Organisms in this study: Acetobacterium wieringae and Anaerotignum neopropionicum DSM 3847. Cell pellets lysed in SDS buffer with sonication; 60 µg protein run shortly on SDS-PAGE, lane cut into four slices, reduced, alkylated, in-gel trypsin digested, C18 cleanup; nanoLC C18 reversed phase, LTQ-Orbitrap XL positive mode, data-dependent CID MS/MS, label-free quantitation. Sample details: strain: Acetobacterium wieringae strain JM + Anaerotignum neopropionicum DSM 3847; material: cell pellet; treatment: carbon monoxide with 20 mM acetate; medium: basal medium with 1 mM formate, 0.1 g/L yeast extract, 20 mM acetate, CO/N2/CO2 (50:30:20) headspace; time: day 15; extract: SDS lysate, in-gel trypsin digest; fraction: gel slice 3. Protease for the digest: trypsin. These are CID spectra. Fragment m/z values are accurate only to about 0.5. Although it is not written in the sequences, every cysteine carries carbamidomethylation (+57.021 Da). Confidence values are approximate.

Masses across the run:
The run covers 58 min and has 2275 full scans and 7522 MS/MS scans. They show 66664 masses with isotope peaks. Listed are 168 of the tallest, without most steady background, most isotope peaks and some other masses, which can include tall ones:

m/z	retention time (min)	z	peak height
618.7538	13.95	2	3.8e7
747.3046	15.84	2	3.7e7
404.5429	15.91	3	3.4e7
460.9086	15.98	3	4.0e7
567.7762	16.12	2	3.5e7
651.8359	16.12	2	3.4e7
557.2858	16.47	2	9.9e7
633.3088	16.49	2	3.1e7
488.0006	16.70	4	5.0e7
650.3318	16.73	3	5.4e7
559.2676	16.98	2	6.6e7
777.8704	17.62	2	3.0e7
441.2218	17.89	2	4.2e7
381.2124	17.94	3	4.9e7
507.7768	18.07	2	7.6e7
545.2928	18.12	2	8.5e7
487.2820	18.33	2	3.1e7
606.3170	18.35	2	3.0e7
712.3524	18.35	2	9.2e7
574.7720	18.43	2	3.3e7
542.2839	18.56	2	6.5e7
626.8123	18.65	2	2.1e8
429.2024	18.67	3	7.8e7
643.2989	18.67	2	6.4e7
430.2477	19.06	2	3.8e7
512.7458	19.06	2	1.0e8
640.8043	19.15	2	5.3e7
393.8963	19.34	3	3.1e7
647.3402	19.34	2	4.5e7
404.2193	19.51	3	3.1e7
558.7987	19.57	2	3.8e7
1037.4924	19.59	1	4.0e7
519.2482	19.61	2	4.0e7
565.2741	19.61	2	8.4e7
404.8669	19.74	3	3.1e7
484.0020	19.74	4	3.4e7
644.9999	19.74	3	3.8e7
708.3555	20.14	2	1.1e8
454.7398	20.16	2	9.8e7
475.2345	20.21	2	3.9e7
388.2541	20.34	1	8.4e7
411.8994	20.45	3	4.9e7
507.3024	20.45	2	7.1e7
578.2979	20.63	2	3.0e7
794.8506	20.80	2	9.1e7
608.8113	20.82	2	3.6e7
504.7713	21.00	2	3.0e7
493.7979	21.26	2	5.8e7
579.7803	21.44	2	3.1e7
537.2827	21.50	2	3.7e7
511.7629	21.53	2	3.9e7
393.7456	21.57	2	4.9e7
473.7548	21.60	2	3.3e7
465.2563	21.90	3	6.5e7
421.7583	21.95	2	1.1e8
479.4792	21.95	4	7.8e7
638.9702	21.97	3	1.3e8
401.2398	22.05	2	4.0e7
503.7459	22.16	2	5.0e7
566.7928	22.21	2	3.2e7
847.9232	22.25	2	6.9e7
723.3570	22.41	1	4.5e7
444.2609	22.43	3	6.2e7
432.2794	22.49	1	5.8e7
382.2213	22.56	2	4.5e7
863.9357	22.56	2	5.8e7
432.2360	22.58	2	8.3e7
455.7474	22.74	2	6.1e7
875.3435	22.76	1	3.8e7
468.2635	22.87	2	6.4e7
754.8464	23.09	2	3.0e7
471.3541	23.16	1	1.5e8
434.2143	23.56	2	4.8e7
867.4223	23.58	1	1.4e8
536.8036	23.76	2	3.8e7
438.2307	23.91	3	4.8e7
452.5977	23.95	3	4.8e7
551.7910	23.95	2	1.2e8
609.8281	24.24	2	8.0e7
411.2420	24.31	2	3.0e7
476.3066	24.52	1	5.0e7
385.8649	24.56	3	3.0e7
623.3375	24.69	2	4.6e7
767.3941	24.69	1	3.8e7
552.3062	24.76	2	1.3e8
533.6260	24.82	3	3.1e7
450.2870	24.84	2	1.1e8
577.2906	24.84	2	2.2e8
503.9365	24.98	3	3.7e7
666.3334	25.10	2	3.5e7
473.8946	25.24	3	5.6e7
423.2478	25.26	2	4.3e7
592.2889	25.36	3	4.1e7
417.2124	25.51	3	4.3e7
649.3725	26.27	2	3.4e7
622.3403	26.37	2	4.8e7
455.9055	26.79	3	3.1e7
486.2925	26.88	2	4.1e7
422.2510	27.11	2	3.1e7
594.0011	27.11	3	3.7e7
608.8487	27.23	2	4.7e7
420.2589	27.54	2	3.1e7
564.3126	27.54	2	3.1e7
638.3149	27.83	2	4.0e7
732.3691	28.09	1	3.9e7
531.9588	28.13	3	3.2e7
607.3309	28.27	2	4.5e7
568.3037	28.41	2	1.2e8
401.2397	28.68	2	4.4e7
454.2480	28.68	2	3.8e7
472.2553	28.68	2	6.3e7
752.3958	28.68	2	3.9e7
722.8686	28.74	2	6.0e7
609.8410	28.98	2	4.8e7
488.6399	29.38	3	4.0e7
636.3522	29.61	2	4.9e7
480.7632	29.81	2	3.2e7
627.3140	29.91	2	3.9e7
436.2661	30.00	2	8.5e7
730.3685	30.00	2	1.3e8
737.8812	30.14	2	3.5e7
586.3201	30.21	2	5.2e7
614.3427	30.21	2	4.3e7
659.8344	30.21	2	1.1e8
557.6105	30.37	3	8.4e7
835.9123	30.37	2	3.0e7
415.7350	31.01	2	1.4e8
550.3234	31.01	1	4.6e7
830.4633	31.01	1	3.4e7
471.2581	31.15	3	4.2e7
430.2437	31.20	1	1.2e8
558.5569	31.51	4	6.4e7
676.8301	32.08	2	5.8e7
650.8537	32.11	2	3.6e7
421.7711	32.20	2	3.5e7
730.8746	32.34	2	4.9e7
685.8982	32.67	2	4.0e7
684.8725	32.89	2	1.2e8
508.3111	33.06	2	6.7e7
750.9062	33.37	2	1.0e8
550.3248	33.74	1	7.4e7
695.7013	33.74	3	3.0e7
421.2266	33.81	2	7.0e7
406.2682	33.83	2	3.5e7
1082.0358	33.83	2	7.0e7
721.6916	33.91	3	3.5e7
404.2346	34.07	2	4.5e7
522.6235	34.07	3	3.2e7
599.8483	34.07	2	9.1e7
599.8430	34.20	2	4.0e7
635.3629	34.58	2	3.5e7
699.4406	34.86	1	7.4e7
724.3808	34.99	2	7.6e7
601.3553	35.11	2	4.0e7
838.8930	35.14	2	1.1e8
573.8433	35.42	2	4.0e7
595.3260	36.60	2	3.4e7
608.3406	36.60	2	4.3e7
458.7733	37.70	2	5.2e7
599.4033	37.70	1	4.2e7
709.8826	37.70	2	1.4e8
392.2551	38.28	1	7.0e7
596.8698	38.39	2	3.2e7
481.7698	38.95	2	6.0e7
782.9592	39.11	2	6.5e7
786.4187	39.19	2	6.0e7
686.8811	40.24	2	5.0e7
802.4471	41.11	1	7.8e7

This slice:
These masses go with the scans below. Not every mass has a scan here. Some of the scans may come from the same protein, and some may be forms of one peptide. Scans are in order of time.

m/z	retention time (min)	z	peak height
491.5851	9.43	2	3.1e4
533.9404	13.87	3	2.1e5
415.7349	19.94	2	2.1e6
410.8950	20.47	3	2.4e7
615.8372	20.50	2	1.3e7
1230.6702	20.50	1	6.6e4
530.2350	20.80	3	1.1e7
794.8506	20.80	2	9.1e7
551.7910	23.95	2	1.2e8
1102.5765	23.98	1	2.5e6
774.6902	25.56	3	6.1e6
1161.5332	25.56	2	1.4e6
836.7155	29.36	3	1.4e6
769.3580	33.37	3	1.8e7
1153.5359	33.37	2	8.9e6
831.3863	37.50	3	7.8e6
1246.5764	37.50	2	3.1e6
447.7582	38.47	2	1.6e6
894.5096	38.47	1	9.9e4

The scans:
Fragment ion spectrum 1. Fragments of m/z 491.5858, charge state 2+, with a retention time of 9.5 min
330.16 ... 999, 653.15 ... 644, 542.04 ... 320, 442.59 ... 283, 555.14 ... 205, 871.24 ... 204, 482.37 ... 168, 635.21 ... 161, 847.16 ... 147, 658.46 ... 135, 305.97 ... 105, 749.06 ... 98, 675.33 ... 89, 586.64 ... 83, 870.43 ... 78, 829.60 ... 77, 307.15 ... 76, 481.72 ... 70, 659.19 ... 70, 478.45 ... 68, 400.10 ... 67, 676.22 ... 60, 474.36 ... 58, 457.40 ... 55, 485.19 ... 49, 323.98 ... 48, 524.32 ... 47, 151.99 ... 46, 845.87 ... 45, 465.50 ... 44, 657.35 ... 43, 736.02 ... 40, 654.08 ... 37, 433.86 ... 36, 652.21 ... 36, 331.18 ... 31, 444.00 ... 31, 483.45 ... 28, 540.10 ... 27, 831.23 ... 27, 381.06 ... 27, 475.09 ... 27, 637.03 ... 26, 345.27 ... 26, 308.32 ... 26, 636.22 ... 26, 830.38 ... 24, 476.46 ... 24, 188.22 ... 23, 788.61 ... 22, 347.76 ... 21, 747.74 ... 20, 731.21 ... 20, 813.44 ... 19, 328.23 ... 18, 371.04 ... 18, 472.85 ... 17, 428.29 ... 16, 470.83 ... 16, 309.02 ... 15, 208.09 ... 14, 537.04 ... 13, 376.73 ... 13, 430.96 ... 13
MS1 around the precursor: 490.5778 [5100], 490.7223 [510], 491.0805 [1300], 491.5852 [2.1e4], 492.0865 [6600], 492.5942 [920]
Peak labels: no ion series assigned
Best hit: no reliable match

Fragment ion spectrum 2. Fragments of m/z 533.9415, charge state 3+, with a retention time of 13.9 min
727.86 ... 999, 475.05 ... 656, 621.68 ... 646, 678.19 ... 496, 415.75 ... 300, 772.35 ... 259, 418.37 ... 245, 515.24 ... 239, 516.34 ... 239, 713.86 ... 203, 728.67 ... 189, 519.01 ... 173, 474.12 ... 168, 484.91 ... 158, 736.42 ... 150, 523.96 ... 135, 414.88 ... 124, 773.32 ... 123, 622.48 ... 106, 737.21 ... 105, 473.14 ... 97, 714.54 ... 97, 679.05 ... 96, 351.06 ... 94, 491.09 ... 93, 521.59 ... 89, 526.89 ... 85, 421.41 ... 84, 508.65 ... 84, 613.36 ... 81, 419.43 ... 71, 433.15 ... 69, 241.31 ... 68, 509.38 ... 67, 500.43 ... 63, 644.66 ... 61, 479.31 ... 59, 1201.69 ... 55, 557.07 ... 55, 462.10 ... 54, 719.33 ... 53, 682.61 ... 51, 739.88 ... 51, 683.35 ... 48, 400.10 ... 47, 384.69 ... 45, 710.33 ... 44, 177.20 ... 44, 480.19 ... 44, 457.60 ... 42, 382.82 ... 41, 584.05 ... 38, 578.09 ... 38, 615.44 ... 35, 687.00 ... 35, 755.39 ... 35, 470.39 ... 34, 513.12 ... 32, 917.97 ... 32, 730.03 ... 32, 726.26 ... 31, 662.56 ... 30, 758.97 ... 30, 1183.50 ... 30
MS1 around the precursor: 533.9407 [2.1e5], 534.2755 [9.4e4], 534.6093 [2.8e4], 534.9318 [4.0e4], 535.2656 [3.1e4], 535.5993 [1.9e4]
Peak labels: {"515.24": "y4", "473.14": "y7++", "491.09": "y12+++", "621.68": "b10++", "727.86": "b12++"}
Best hit: ELNLVSWNERDPK
Assignment confidence: weak, 40%
Protein: Transcriptional coactivator p15 (PC4) C-terminal domain-containing protein (ACWI_35560, A0A1F2PCN7, Acetobacterium wieringae), if the peptide is right

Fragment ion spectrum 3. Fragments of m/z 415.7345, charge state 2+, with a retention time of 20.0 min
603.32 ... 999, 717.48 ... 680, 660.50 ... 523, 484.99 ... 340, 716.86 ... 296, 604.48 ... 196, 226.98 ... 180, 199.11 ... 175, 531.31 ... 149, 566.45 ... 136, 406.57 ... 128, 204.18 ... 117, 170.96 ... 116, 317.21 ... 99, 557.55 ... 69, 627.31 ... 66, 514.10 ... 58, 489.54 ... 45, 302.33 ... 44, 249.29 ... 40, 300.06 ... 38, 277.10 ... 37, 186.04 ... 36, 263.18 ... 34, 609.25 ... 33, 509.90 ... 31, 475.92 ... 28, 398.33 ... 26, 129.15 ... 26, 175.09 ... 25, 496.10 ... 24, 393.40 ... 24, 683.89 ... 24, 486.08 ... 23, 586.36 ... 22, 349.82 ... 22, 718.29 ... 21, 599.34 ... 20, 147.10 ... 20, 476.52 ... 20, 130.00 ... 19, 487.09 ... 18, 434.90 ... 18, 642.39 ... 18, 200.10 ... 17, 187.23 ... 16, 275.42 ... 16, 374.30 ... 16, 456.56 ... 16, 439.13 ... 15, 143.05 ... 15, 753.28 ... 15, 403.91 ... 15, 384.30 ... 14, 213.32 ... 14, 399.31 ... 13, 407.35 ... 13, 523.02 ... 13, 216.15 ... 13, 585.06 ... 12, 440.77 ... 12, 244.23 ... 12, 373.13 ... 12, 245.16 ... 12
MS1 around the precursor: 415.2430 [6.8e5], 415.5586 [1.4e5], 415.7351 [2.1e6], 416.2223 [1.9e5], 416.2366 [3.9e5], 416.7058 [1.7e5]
Peak labels: {"147.10": "y1", "204.18": "y2", "317.21": "y3", "531.31": "y5", "660.50": "y6", "717.48": "y7", "170.96": "b2", "627.31": "b6", "129.15": "y1-H2O", "186.04": "y2-H2O", "496.10": "b5-H2O", "609.25": "b6-H2O", "599.34": "a6", "406.57": "prec-H2O++", "718.29": "y7 M+1"}
Best hit: IGEDVIGK
Assignment confidence: very strong, 99%
Protein: Uncharacterized protein (CLNEO_25960, A0A136WC53, Anaerotignum neopropionicum)

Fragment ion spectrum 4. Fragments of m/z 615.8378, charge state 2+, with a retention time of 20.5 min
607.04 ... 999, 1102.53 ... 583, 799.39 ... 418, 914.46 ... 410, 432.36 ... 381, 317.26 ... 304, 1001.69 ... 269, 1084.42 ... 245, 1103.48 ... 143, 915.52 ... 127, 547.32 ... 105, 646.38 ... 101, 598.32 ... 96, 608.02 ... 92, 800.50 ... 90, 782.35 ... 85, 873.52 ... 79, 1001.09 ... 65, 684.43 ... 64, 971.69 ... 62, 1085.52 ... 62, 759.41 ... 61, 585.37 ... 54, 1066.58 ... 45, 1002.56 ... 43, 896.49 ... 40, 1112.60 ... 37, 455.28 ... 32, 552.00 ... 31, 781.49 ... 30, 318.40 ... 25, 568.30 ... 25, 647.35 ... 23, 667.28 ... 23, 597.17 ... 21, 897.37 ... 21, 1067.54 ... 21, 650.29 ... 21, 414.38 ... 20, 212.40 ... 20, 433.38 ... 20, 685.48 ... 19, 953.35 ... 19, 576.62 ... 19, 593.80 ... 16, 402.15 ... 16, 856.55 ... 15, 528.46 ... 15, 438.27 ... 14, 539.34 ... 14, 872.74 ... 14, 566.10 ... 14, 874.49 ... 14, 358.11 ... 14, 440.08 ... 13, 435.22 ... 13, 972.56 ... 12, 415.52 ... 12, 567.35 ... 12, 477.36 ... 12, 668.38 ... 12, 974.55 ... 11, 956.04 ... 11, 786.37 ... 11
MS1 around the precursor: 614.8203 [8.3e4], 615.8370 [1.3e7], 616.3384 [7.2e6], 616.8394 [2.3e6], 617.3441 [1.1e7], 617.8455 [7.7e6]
Peak labels: {"317.26": "y3", "432.36": "y4", "547.32": "y5", "646.38": "y6", "759.41": "y7", "873.52": "y8", "1001.69": "y10", "1102.53": "y11", "552.00": "y11++", "585.37": "b6", "684.43": "b7", "799.39": "b8", "914.46": "b9", "414.38": "y4-H2O", "455.28": "b5-NH3", "568.30": "b6-NH3", "781.49": "b8-H2O", "782.35": "b8-NH3", "896.49": "b9-H2O", "1066.58": "b11-H2O", "607.04": "prec-H2O++", "433.38": "y4 M+1", "647.35": "y6 M+1", "685.48": "b7 M+1", "800.50": "b8 M+1", "874.49": "y8 M+1", "915.52": "b9 M+1", "1002.56": "y10 M+1", "1103.48": "y11 M+1"}
Best hit: KTGANLVDDGLK
Assignment confidence: very strong, 99%
Protein: Flavodoxin (FXB42_15420, A0A5D0WIV0, Acetobacterium wieringae)

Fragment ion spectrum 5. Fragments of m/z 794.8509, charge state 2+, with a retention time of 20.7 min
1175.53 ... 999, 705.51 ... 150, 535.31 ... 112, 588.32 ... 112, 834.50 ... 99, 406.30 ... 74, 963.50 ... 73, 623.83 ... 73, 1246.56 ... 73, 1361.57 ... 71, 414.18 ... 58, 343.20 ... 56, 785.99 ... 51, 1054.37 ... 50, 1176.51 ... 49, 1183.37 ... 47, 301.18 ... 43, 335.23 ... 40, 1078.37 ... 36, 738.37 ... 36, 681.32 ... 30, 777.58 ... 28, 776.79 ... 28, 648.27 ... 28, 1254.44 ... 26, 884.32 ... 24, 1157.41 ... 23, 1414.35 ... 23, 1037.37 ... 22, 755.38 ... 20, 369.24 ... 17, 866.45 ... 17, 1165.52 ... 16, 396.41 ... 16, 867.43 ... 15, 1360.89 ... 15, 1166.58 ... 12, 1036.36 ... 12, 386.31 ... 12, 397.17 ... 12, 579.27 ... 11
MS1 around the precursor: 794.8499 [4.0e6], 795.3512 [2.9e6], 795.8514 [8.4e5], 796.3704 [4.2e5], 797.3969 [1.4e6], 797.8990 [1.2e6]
Peak labels: {"335.23": "y2", "406.30": "y3", "535.31": "y4", "648.27": "y5", "705.51": "y6", "834.50": "y7", "963.50": "y8", "1078.37": "y9", "1175.53": "y10", "588.32": "y10++", "1246.56": "y11", "623.83": "y11++", "1361.57": "y12", "681.32": "y12++", "343.20": "b3", "414.18": "b4", "755.38": "b7", "884.32": "b8", "1054.37": "b10", "1183.37": "b11", "1254.44": "b12", "1157.41": "y10-H2O", "866.45": "b8-H2O", "1037.37": "b10-NH3", "1165.52": "b11-H2O", "785.99": "prec-H2O++", "1176.51": "y10 M+1"}
Best hit: INDAPDEEGLEACR
Assignment confidence: very strong, 99%
Protein: Flavodoxin (FXB42_15420, A0A5D0WIV0, Acetobacterium wieringae)

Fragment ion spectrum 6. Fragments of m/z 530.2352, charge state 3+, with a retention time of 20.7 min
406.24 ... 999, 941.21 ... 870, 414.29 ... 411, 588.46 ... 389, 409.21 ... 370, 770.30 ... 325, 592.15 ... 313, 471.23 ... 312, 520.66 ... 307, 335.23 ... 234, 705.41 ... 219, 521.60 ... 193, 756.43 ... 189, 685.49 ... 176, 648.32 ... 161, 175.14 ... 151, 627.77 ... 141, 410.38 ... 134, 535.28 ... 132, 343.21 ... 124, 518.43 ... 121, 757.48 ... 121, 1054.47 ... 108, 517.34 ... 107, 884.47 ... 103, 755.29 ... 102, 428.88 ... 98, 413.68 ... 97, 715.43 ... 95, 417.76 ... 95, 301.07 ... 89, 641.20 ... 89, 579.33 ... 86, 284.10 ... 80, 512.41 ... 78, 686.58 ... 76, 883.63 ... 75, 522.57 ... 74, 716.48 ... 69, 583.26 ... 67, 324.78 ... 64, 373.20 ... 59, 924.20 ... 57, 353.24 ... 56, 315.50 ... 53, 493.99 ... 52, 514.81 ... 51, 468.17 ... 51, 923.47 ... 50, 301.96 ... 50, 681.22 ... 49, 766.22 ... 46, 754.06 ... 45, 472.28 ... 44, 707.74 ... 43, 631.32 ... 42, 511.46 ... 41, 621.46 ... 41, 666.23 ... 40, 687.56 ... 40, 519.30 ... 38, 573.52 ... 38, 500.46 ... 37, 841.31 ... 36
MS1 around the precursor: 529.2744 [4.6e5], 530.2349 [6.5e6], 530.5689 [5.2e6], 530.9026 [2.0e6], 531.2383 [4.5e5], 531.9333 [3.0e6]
Same neutral mass as scan 5, at another charge and at about the same time. Recurring here: scan 5's b8, b10, y2, y3, y4, y5, y6 and y10++.
Peak labels: {"175.14": "y1", "335.23": "y2", "406.24": "y3", "535.28": "y4", "648.32": "y5", "324.78": "y5++", "705.41": "y6", "353.24": "y6++", "417.76": "y7++", "588.46": "y10++", "343.21": "b3", "414.29": "b4", "755.29": "b7", "884.47": "b8", "471.23": "b9++", "1054.47": "b10", "592.15": "b11++", "627.77": "b12++", "707.74": "b13++", "517.34": "y4-H2O", "631.32": "y5-NH3", "579.33": "y10-H2O++", "923.47": "b9-H2O", "583.26": "b11-H2O++"}
Best hit: INDAPDEEGLEACR
Assignment confidence: very strong, 99%
Protein: Flavodoxin (FXB42_15420, A0A5D0WIV0, Acetobacterium wieringae)

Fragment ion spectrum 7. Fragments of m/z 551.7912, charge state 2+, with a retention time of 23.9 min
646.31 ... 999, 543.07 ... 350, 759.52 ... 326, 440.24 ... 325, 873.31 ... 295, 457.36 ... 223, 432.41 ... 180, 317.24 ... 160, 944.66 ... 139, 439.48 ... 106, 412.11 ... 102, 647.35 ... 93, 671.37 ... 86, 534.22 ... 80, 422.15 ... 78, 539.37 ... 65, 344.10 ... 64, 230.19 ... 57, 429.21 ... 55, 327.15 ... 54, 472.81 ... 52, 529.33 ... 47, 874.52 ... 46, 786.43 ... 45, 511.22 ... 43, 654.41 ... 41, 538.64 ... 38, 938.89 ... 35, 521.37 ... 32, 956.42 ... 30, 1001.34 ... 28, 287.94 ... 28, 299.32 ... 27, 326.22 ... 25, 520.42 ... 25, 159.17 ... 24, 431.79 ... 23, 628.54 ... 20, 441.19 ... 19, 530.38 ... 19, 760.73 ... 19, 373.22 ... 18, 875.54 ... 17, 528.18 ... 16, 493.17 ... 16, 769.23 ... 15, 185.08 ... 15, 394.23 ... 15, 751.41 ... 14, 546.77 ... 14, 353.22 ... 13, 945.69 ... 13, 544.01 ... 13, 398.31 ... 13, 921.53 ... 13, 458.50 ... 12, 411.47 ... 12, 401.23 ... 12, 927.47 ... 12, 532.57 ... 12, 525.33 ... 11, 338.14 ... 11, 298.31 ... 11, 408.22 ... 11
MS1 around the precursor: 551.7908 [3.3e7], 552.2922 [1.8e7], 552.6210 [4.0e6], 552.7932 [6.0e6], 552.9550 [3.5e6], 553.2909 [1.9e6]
Against scan 4, this peptide measures about 128.09 Da lighter. The peaks in common include that scan's y3, y4, y6, y7 and y8. Moved by the same mass: that scan's b6 to 457.36 (b5 here), b8 to 671.37 (b7 here), b9 to 786.43 (b8 here).
Peak labels: {"317.24": "y3", "432.41": "y4", "646.31": "y6", "759.52": "y7", "873.31": "y8", "944.66": "y9", "472.81": "y9++", "159.17": "b2", "230.19": "b3", "344.10": "b4", "457.36": "b5", "671.37": "b7", "786.43": "b8", "956.42": "b10", "299.32": "y3-H2O", "529.33": "y5-H2O", "326.22": "b4-H2O", "327.15": "b4-NH3", "439.48": "b5-H2O", "440.24": "b5-NH3", "539.37": "b6-NH3", "654.41": "b7-NH3", "543.07": "prec-H2O++", "441.19": "b5-NH3 M+1", "458.50": "b5 M+1", "647.35": "y6 M+1", "945.69": "y9 M+1"}
Best hit: TGANLVDDGLK
Assignment confidence: very strong, 99%
Protein: Flavodoxin (FXB42_15420, A0A5D0WIV0, Acetobacterium wieringae)

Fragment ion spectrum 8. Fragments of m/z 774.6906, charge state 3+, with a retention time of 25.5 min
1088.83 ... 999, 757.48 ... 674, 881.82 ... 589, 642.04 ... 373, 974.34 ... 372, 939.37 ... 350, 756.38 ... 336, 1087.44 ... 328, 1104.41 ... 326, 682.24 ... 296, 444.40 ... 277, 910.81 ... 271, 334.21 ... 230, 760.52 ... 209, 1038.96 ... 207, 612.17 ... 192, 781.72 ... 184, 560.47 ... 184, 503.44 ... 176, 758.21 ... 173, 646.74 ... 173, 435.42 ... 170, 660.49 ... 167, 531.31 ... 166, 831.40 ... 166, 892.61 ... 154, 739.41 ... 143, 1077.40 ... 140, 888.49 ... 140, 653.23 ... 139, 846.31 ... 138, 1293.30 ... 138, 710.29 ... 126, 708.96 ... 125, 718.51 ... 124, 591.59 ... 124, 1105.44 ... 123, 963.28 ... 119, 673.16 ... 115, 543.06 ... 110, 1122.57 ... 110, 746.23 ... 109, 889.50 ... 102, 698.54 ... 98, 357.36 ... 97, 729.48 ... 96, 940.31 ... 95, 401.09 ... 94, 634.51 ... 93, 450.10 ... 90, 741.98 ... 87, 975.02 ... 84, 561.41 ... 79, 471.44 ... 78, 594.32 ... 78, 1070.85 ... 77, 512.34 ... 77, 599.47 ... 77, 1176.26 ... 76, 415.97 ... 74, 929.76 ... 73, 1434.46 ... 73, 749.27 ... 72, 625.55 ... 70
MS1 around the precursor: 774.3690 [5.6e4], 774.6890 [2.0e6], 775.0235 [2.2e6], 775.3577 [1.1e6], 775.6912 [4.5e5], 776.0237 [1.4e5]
Peak labels: {"503.44": "y5", "560.47": "y6", "760.52": "y8", "831.40": "y9", "888.49": "y10", "1122.57": "b11", "881.82": "b19++", "910.81": "b20++", "939.37": "b21++", "974.34": "b22++", "1088.83": "b24++", "357.36": "y3-H2O", "757.48": "b8-H2O", "708.96": "b15-H2O++", "1038.96": "y22++ or b23++", "561.41": "y6 M+1", "889.50": "y10 M+1"}
Best hit: SGTGNTQEM[Oxidation]AEAVAAGAEAGGAEVK
Assignment confidence: strong, 90%
Protein: Flavodoxin (FXB42_15420, A0A5D0WIV0, Acetobacterium wieringae)

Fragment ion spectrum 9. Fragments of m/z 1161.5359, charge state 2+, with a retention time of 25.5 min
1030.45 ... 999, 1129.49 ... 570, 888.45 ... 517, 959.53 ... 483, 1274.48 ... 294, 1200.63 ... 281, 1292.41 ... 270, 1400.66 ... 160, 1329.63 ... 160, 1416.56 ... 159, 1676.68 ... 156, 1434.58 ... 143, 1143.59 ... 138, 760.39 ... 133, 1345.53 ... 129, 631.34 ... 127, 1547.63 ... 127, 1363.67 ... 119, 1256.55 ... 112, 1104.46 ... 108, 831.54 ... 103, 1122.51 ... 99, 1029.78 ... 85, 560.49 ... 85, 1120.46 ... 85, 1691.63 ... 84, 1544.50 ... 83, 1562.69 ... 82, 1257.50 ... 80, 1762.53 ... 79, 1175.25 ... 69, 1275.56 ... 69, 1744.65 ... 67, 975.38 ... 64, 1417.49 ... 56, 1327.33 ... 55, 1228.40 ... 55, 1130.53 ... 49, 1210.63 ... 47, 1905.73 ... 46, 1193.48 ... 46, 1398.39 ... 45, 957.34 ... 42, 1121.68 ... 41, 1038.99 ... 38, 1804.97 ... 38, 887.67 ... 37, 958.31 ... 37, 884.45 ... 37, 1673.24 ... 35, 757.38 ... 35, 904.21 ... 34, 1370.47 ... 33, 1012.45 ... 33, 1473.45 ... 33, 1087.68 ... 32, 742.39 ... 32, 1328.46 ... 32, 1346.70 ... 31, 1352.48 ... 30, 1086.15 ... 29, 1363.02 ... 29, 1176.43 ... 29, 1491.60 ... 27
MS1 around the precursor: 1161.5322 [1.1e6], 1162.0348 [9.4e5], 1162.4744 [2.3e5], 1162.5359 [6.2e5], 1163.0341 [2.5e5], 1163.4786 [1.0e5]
Same neutral mass as scan 8, in a different charge state and at about the same time. Recurring here: that scan's b11, y6, y8, y9 and y10.
Peak labels: {"560.49": "y6", "631.34": "y7", "760.39": "y8", "831.54": "y9", "888.45": "y10", "959.53": "y11", "1030.45": "y12", "1129.49": "y13", "1200.63": "y14", "1329.63": "y15", "1400.66": "y16", "1547.63": "y17", "1676.68": "y18", "1804.97": "y19", "1905.73": "y20", "1038.99": "y22++", "1122.51": "b11", "1193.48": "b12", "1292.41": "b13", "1363.67": "b14", "1434.58": "b15", "1491.60": "b16", "1562.69": "b17", "1691.63": "b18", "742.39": "y8-H2O", "1012.45": "y12-H2O", "757.38": "b8-H2O", "904.21": "b9-H2O", "975.38": "b10-H2O", "1104.46": "b11-H2O", "1274.48": "b13-H2O", "1345.53": "b14-H2O", "1416.56": "b15-H2O", "1544.50": "b17-H2O", "1744.65": "b19-H2O", "1130.53": "y13 M+1", "1346.70": "b14-H2O M+1"}
Best hit: SGTGNTQEM[Oxidation]AEAVAAGAEAGGAEVK
Assignment confidence: very strong, 99%
Protein: Flavodoxin (FXB42_15420, A0A5D0WIV0, Acetobacterium wieringae)

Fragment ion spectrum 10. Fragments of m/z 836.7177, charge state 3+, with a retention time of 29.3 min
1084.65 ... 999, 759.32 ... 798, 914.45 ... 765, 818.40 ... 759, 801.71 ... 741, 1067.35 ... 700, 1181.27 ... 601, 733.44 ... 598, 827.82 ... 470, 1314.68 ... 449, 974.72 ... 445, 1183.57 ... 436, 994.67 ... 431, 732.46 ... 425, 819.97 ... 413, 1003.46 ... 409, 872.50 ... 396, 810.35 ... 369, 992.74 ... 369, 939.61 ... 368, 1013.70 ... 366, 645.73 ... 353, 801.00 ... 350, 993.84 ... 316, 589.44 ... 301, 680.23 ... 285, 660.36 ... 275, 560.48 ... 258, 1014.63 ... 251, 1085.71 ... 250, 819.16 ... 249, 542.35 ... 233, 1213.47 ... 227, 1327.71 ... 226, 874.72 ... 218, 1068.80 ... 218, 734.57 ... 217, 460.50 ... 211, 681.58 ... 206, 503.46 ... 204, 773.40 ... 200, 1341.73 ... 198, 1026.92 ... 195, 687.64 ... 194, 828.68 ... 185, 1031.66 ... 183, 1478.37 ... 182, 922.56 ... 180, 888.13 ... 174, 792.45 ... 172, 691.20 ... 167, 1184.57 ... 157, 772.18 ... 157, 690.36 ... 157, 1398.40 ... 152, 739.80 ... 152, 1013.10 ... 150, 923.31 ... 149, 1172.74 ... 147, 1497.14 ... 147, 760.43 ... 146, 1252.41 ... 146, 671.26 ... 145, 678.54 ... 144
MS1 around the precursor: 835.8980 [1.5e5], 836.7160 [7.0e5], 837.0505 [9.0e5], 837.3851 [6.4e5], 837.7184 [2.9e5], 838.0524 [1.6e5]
Compared with scan 8, the neutral mass is about 186.08 Da heavier. Recurring here: scan 8's y5 and y6. Moved by the same mass, divided by the ion's charge: scan 8's b19++ to 974.72 (b20++ here), b20++ to 1003.46 (b21++ here), b22++ to 1067.35 (b23++ here).
Peak labels: {"503.46": "y5", "560.48": "y6", "690.36": "b13++", "739.80": "b14++", "939.61": "b19++", "974.72": "b20++", "1003.46": "b21++", "1067.35": "b23++", "1181.27": "b25++", "542.35": "y6-H2O", "994.67": "b21-H2O++", "1172.74": "b25-H2O++"}
Best hit: WSGTGNTQEM[Oxidation]AEAVAAGAEAGGAEVK
Assignment confidence: weak, 60%
Protein: Flavodoxin (FXB42_15420, A0A5D0WIV0, Acetobacterium wieringae), if the peptide is right

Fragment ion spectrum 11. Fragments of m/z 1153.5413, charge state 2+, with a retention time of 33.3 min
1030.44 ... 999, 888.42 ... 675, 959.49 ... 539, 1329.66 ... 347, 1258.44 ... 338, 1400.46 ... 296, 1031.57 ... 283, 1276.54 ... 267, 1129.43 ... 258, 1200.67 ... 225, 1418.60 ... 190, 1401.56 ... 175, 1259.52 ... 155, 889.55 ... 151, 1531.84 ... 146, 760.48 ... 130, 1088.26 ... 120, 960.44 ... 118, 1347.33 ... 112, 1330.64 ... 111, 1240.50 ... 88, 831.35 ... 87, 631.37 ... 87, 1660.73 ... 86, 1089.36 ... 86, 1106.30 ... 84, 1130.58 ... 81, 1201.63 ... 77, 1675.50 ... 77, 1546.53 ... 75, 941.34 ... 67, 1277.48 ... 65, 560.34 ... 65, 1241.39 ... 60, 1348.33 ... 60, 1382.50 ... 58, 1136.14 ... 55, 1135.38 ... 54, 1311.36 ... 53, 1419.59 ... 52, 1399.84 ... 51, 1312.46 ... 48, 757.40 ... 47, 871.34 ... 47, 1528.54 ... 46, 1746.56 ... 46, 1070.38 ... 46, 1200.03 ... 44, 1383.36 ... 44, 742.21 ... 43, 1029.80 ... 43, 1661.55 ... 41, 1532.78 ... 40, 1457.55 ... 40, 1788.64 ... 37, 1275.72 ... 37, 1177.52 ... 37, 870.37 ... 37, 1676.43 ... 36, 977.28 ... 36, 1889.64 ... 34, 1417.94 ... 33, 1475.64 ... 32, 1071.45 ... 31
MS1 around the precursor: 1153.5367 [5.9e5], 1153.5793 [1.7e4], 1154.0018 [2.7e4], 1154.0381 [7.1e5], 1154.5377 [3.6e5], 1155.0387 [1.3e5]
Compared with scan 8, the neutral mass is about 15.98 Da lighter. Recurring here: that scan's y6, y8, y9 and y10. Shifted by that mass: scan 8's b11 to 1106.30.
Peak labels: {"560.34": "y6", "631.37": "y7", "760.48": "y8", "831.35": "y9", "888.42": "y10", "959.49": "y11", "1030.44": "y12", "1129.43": "y13", "1200.67": "y14", "1329.66": "y15", "1531.84": "y17", "1660.73": "y18", "1788.64": "y19", "977.28": "b10", "1106.30": "b11", "1177.52": "b12", "1276.54": "b13", "1347.33": "b14", "1418.60": "b15", "1475.64": "b16", "1546.53": "b17", "1746.56": "b19", "742.21": "y8-H2O", "870.37": "y10-H2O", "871.34": "y10-NH3", "941.34": "y11-H2O", "1088.26": "b11-H2O", "1258.44": "b13-H2O", "1457.55": "b16-H2O", "1528.54": "b17-H2O", "1400.46": "b15-H2O or y16", "889.55": "y10 M+1", "1031.57": "y12 M+1", "1130.58": "y13 M+1", "1201.63": "y14 M+1", "1277.48": "b13 M+1", "1348.33": "b14 M+1", "1419.59": "b15 M+1", "1532.78": "y17 M+1", "1661.55": "y18 M+1"}
Best hit: SGTGNTQEMAEAVAAGAEAGGAEVK
Assignment confidence: very strong, 99%
Protein: Flavodoxin (FXB42_15420, A0A5D0WIV0, Acetobacterium wieringae)

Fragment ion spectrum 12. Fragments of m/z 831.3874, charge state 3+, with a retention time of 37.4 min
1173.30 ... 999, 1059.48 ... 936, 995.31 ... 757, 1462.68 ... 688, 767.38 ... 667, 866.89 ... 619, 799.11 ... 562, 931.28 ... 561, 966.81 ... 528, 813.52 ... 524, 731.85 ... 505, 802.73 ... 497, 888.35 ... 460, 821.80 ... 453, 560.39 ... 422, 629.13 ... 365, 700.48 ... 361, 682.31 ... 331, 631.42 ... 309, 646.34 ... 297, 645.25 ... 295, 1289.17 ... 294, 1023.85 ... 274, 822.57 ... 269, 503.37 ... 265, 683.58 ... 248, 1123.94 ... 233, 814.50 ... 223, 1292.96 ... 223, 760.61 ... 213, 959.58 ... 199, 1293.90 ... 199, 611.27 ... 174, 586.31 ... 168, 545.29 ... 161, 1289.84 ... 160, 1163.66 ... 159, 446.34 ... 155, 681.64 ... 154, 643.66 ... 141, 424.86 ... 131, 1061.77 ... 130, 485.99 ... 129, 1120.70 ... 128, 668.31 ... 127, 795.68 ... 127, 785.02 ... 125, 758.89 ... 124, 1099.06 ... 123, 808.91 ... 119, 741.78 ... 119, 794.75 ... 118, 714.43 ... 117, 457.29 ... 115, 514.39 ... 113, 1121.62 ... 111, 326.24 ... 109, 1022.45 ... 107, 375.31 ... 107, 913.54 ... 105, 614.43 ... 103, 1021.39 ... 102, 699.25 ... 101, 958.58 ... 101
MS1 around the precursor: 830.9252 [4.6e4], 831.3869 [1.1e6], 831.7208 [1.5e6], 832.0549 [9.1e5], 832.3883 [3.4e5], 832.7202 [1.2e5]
Against scan 11, this peptide measures about 186.07 Da heavier. Shared peaks include that scan's y6, y7, y10 and y11. Shifted by that mass: that scan's b10 to 1163.66 (b11 here), b13 to 1462.68 (b14 here).
Peak labels: {"375.31": "y3", "446.34": "y4", "503.37": "y5", "560.39": "y6", "631.42": "y7", "888.35": "y10", "959.58": "y11", "1163.66": "b11", "682.31": "b13++", "1462.68": "b14", "731.85": "b14++", "767.38": "b15++", "802.73": "b16++", "866.89": "b18++", "931.28": "b19++", "966.81": "b20++", "995.31": "b21++", "1059.48": "b23++", "1123.94": "b24++", "813.52": "y9-H2O", "586.31": "b6-NH3"}
Best hit: WSGTGNTQEMAEAVAAGAEAGGAEVK
Assignment confidence: strong, 90%
Protein: Flavodoxin (FXB42_15420, A0A5D0WIV0, Acetobacterium wieringae)

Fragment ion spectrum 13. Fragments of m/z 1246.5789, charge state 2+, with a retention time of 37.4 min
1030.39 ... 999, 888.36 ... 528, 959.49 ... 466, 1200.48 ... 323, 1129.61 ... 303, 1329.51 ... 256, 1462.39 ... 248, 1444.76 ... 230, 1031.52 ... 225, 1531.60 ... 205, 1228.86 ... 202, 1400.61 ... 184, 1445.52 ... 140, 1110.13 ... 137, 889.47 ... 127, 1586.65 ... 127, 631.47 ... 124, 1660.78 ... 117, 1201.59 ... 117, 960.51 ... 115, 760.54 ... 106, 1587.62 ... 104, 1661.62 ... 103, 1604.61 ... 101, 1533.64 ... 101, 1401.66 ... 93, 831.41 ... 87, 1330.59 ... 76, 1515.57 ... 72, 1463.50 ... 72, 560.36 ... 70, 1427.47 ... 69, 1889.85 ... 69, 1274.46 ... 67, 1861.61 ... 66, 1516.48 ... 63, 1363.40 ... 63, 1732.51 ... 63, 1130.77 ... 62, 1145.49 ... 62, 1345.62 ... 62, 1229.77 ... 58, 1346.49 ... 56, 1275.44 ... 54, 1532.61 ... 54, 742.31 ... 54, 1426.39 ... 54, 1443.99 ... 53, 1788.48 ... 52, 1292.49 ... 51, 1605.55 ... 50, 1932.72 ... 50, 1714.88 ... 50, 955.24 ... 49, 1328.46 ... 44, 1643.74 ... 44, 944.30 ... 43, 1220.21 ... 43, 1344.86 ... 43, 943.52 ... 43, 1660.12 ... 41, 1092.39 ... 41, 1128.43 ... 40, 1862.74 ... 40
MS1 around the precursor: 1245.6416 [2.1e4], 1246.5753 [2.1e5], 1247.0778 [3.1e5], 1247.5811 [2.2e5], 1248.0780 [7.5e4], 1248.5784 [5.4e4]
The same neutral mass as scan 12, in a different charge state and at about the same time. Shared peaks include scan 12's b14, y6, y7, y10 and y11.
Peak labels: {"560.36": "y6", "631.47": "y7", "760.54": "y8", "831.41": "y9", "888.36": "y10", "959.49": "y11", "1030.39": "y12", "1129.61": "y13", "1200.48": "y14", "1329.51": "y15", "1400.61": "y16", "1531.60": "y17", "1660.78": "y18", "1889.85": "y20", "1110.13": "y24++", "1092.39": "b10", "1292.49": "b12", "1363.40": "b13", "1462.39": "b14", "1533.64": "b15", "1604.61": "b16", "1732.51": "b18", "1861.61": "b19", "1932.72": "b20", "742.31": "y8-H2O", "944.30": "b9-NH3", "1145.49": "b11-H2O", "1274.46": "b12-H2O", "1345.62": "b13-H2O", "1515.57": "b15-H2O", "1586.65": "b16-H2O", "889.47": "y10 M+1", "960.51": "y11 M+1", "1031.52": "y12 M+1", "1130.77": "y13 M+1", "1201.59": "y14 M+1", "1330.59": "y15 M+1", "1401.66": "y16 M+1", "1463.50": "b14 M+1", "1532.61": "y17 M+1", "1605.55": "b16 M+1", "1862.74": "b19 M+1"}
Best hit: WSGTGNTQEMAEAVAAGAEAGGAEVK
Assignment confidence: very strong, 99%
Protein: Flavodoxin (FXB42_15420, A0A5D0WIV0, Acetobacterium wieringae)

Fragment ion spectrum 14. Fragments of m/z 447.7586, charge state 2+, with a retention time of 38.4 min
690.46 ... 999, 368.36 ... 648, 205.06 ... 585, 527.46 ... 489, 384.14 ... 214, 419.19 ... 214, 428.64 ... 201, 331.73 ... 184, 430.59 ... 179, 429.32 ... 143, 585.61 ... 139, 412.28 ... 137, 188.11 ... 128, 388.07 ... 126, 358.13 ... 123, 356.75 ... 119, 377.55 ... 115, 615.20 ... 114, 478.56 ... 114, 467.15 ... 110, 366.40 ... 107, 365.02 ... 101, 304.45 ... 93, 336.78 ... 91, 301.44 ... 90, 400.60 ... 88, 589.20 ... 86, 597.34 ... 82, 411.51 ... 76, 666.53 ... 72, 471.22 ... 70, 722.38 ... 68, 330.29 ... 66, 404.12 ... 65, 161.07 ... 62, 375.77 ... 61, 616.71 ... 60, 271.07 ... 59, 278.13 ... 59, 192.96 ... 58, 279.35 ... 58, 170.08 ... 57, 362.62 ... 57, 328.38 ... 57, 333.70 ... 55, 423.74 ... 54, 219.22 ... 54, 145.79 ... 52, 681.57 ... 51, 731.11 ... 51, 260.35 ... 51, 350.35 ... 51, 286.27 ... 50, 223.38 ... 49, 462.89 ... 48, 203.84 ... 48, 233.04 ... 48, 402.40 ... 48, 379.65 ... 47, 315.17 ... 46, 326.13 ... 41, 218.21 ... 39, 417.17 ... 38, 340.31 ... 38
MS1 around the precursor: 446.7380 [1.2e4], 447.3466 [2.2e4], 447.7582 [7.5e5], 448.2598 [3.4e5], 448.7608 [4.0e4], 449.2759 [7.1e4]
Peak labels: {"205.06": "y1", "368.36": "y2", "467.15": "y3", "315.17": "b3", "527.46": "b5", "690.46": "b6"}
Best hit: KVSIVYW
Assignment confidence: strong, 85%
Protein: Flavodoxin (FXB42_15420, A0A5D0WIV0, Acetobacterium wieringae)

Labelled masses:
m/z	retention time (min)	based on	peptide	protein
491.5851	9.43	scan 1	unknown	-
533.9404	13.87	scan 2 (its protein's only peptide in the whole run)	ELNLVSWNERDPK (only a guess)	Transcriptional coactivator p15 (PC4) C-terminal domain-containing protein (A0A1F2PCN7), if the peptide is right (rests on one peptide)
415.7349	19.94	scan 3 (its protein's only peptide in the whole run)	IGEDVIGK	Uncharacterized protein (A0A136WC53) (rests on one peptide)
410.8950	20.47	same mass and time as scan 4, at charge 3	KTGANLVDDGLK	Flavodoxin (A0A5D0WIV0)
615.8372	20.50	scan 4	KTGANLVDDGLK	Flavodoxin (A0A5D0WIV0)
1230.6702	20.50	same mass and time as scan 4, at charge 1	KTGANLVDDGLK	Flavodoxin (A0A5D0WIV0)
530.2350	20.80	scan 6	INDAPDEEGLEACR	Flavodoxin (A0A5D0WIV0)
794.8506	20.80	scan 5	INDAPDEEGLEACR	Flavodoxin (A0A5D0WIV0)
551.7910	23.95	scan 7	TGANLVDDGLK	Flavodoxin (A0A5D0WIV0)
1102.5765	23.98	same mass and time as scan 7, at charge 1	TGANLVDDGLK	Flavodoxin (A0A5D0WIV0)
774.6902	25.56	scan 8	SGTGNTQEM[Oxidation]AEAVAAGAEAGGAEVK	Flavodoxin (A0A5D0WIV0)
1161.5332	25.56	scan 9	SGTGNTQEM[Oxidation]AEAVAAGAEAGGAEVK	Flavodoxin (A0A5D0WIV0)
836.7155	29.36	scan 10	WSGTGNTQEM[Oxidation]AEAVAAGAEAGGAEVK (uncertain)	Flavodoxin (A0A5D0WIV0), if the peptide is right
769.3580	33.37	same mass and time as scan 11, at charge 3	SGTGNTQEMAEAVAAGAEAGGAEVK	Flavodoxin (A0A5D0WIV0)
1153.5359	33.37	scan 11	SGTGNTQEMAEAVAAGAEAGGAEVK	Flavodoxin (A0A5D0WIV0)
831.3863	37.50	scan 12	WSGTGNTQEMAEAVAAGAEAGGAEVK	Flavodoxin (A0A5D0WIV0)
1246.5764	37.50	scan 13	WSGTGNTQEMAEAVAAGAEAGGAEVK	Flavodoxin (A0A5D0WIV0)
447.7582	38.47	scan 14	KVSIVYW	Flavodoxin (A0A5D0WIV0)
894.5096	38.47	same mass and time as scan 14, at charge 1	KVSIVYW	Flavodoxin (A0A5D0WIV0)

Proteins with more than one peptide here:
- Scans 4, 5, 6, 7, 8, 9, 11, 12, 13 and 14: 6 peptides of Flavodoxin (FXB42_15420, A0A5D0WIV0, Acetobacterium wieringae). These scans cover residues 3-34 and 109-134 of its 145 residues. Scan 10 may belong here too.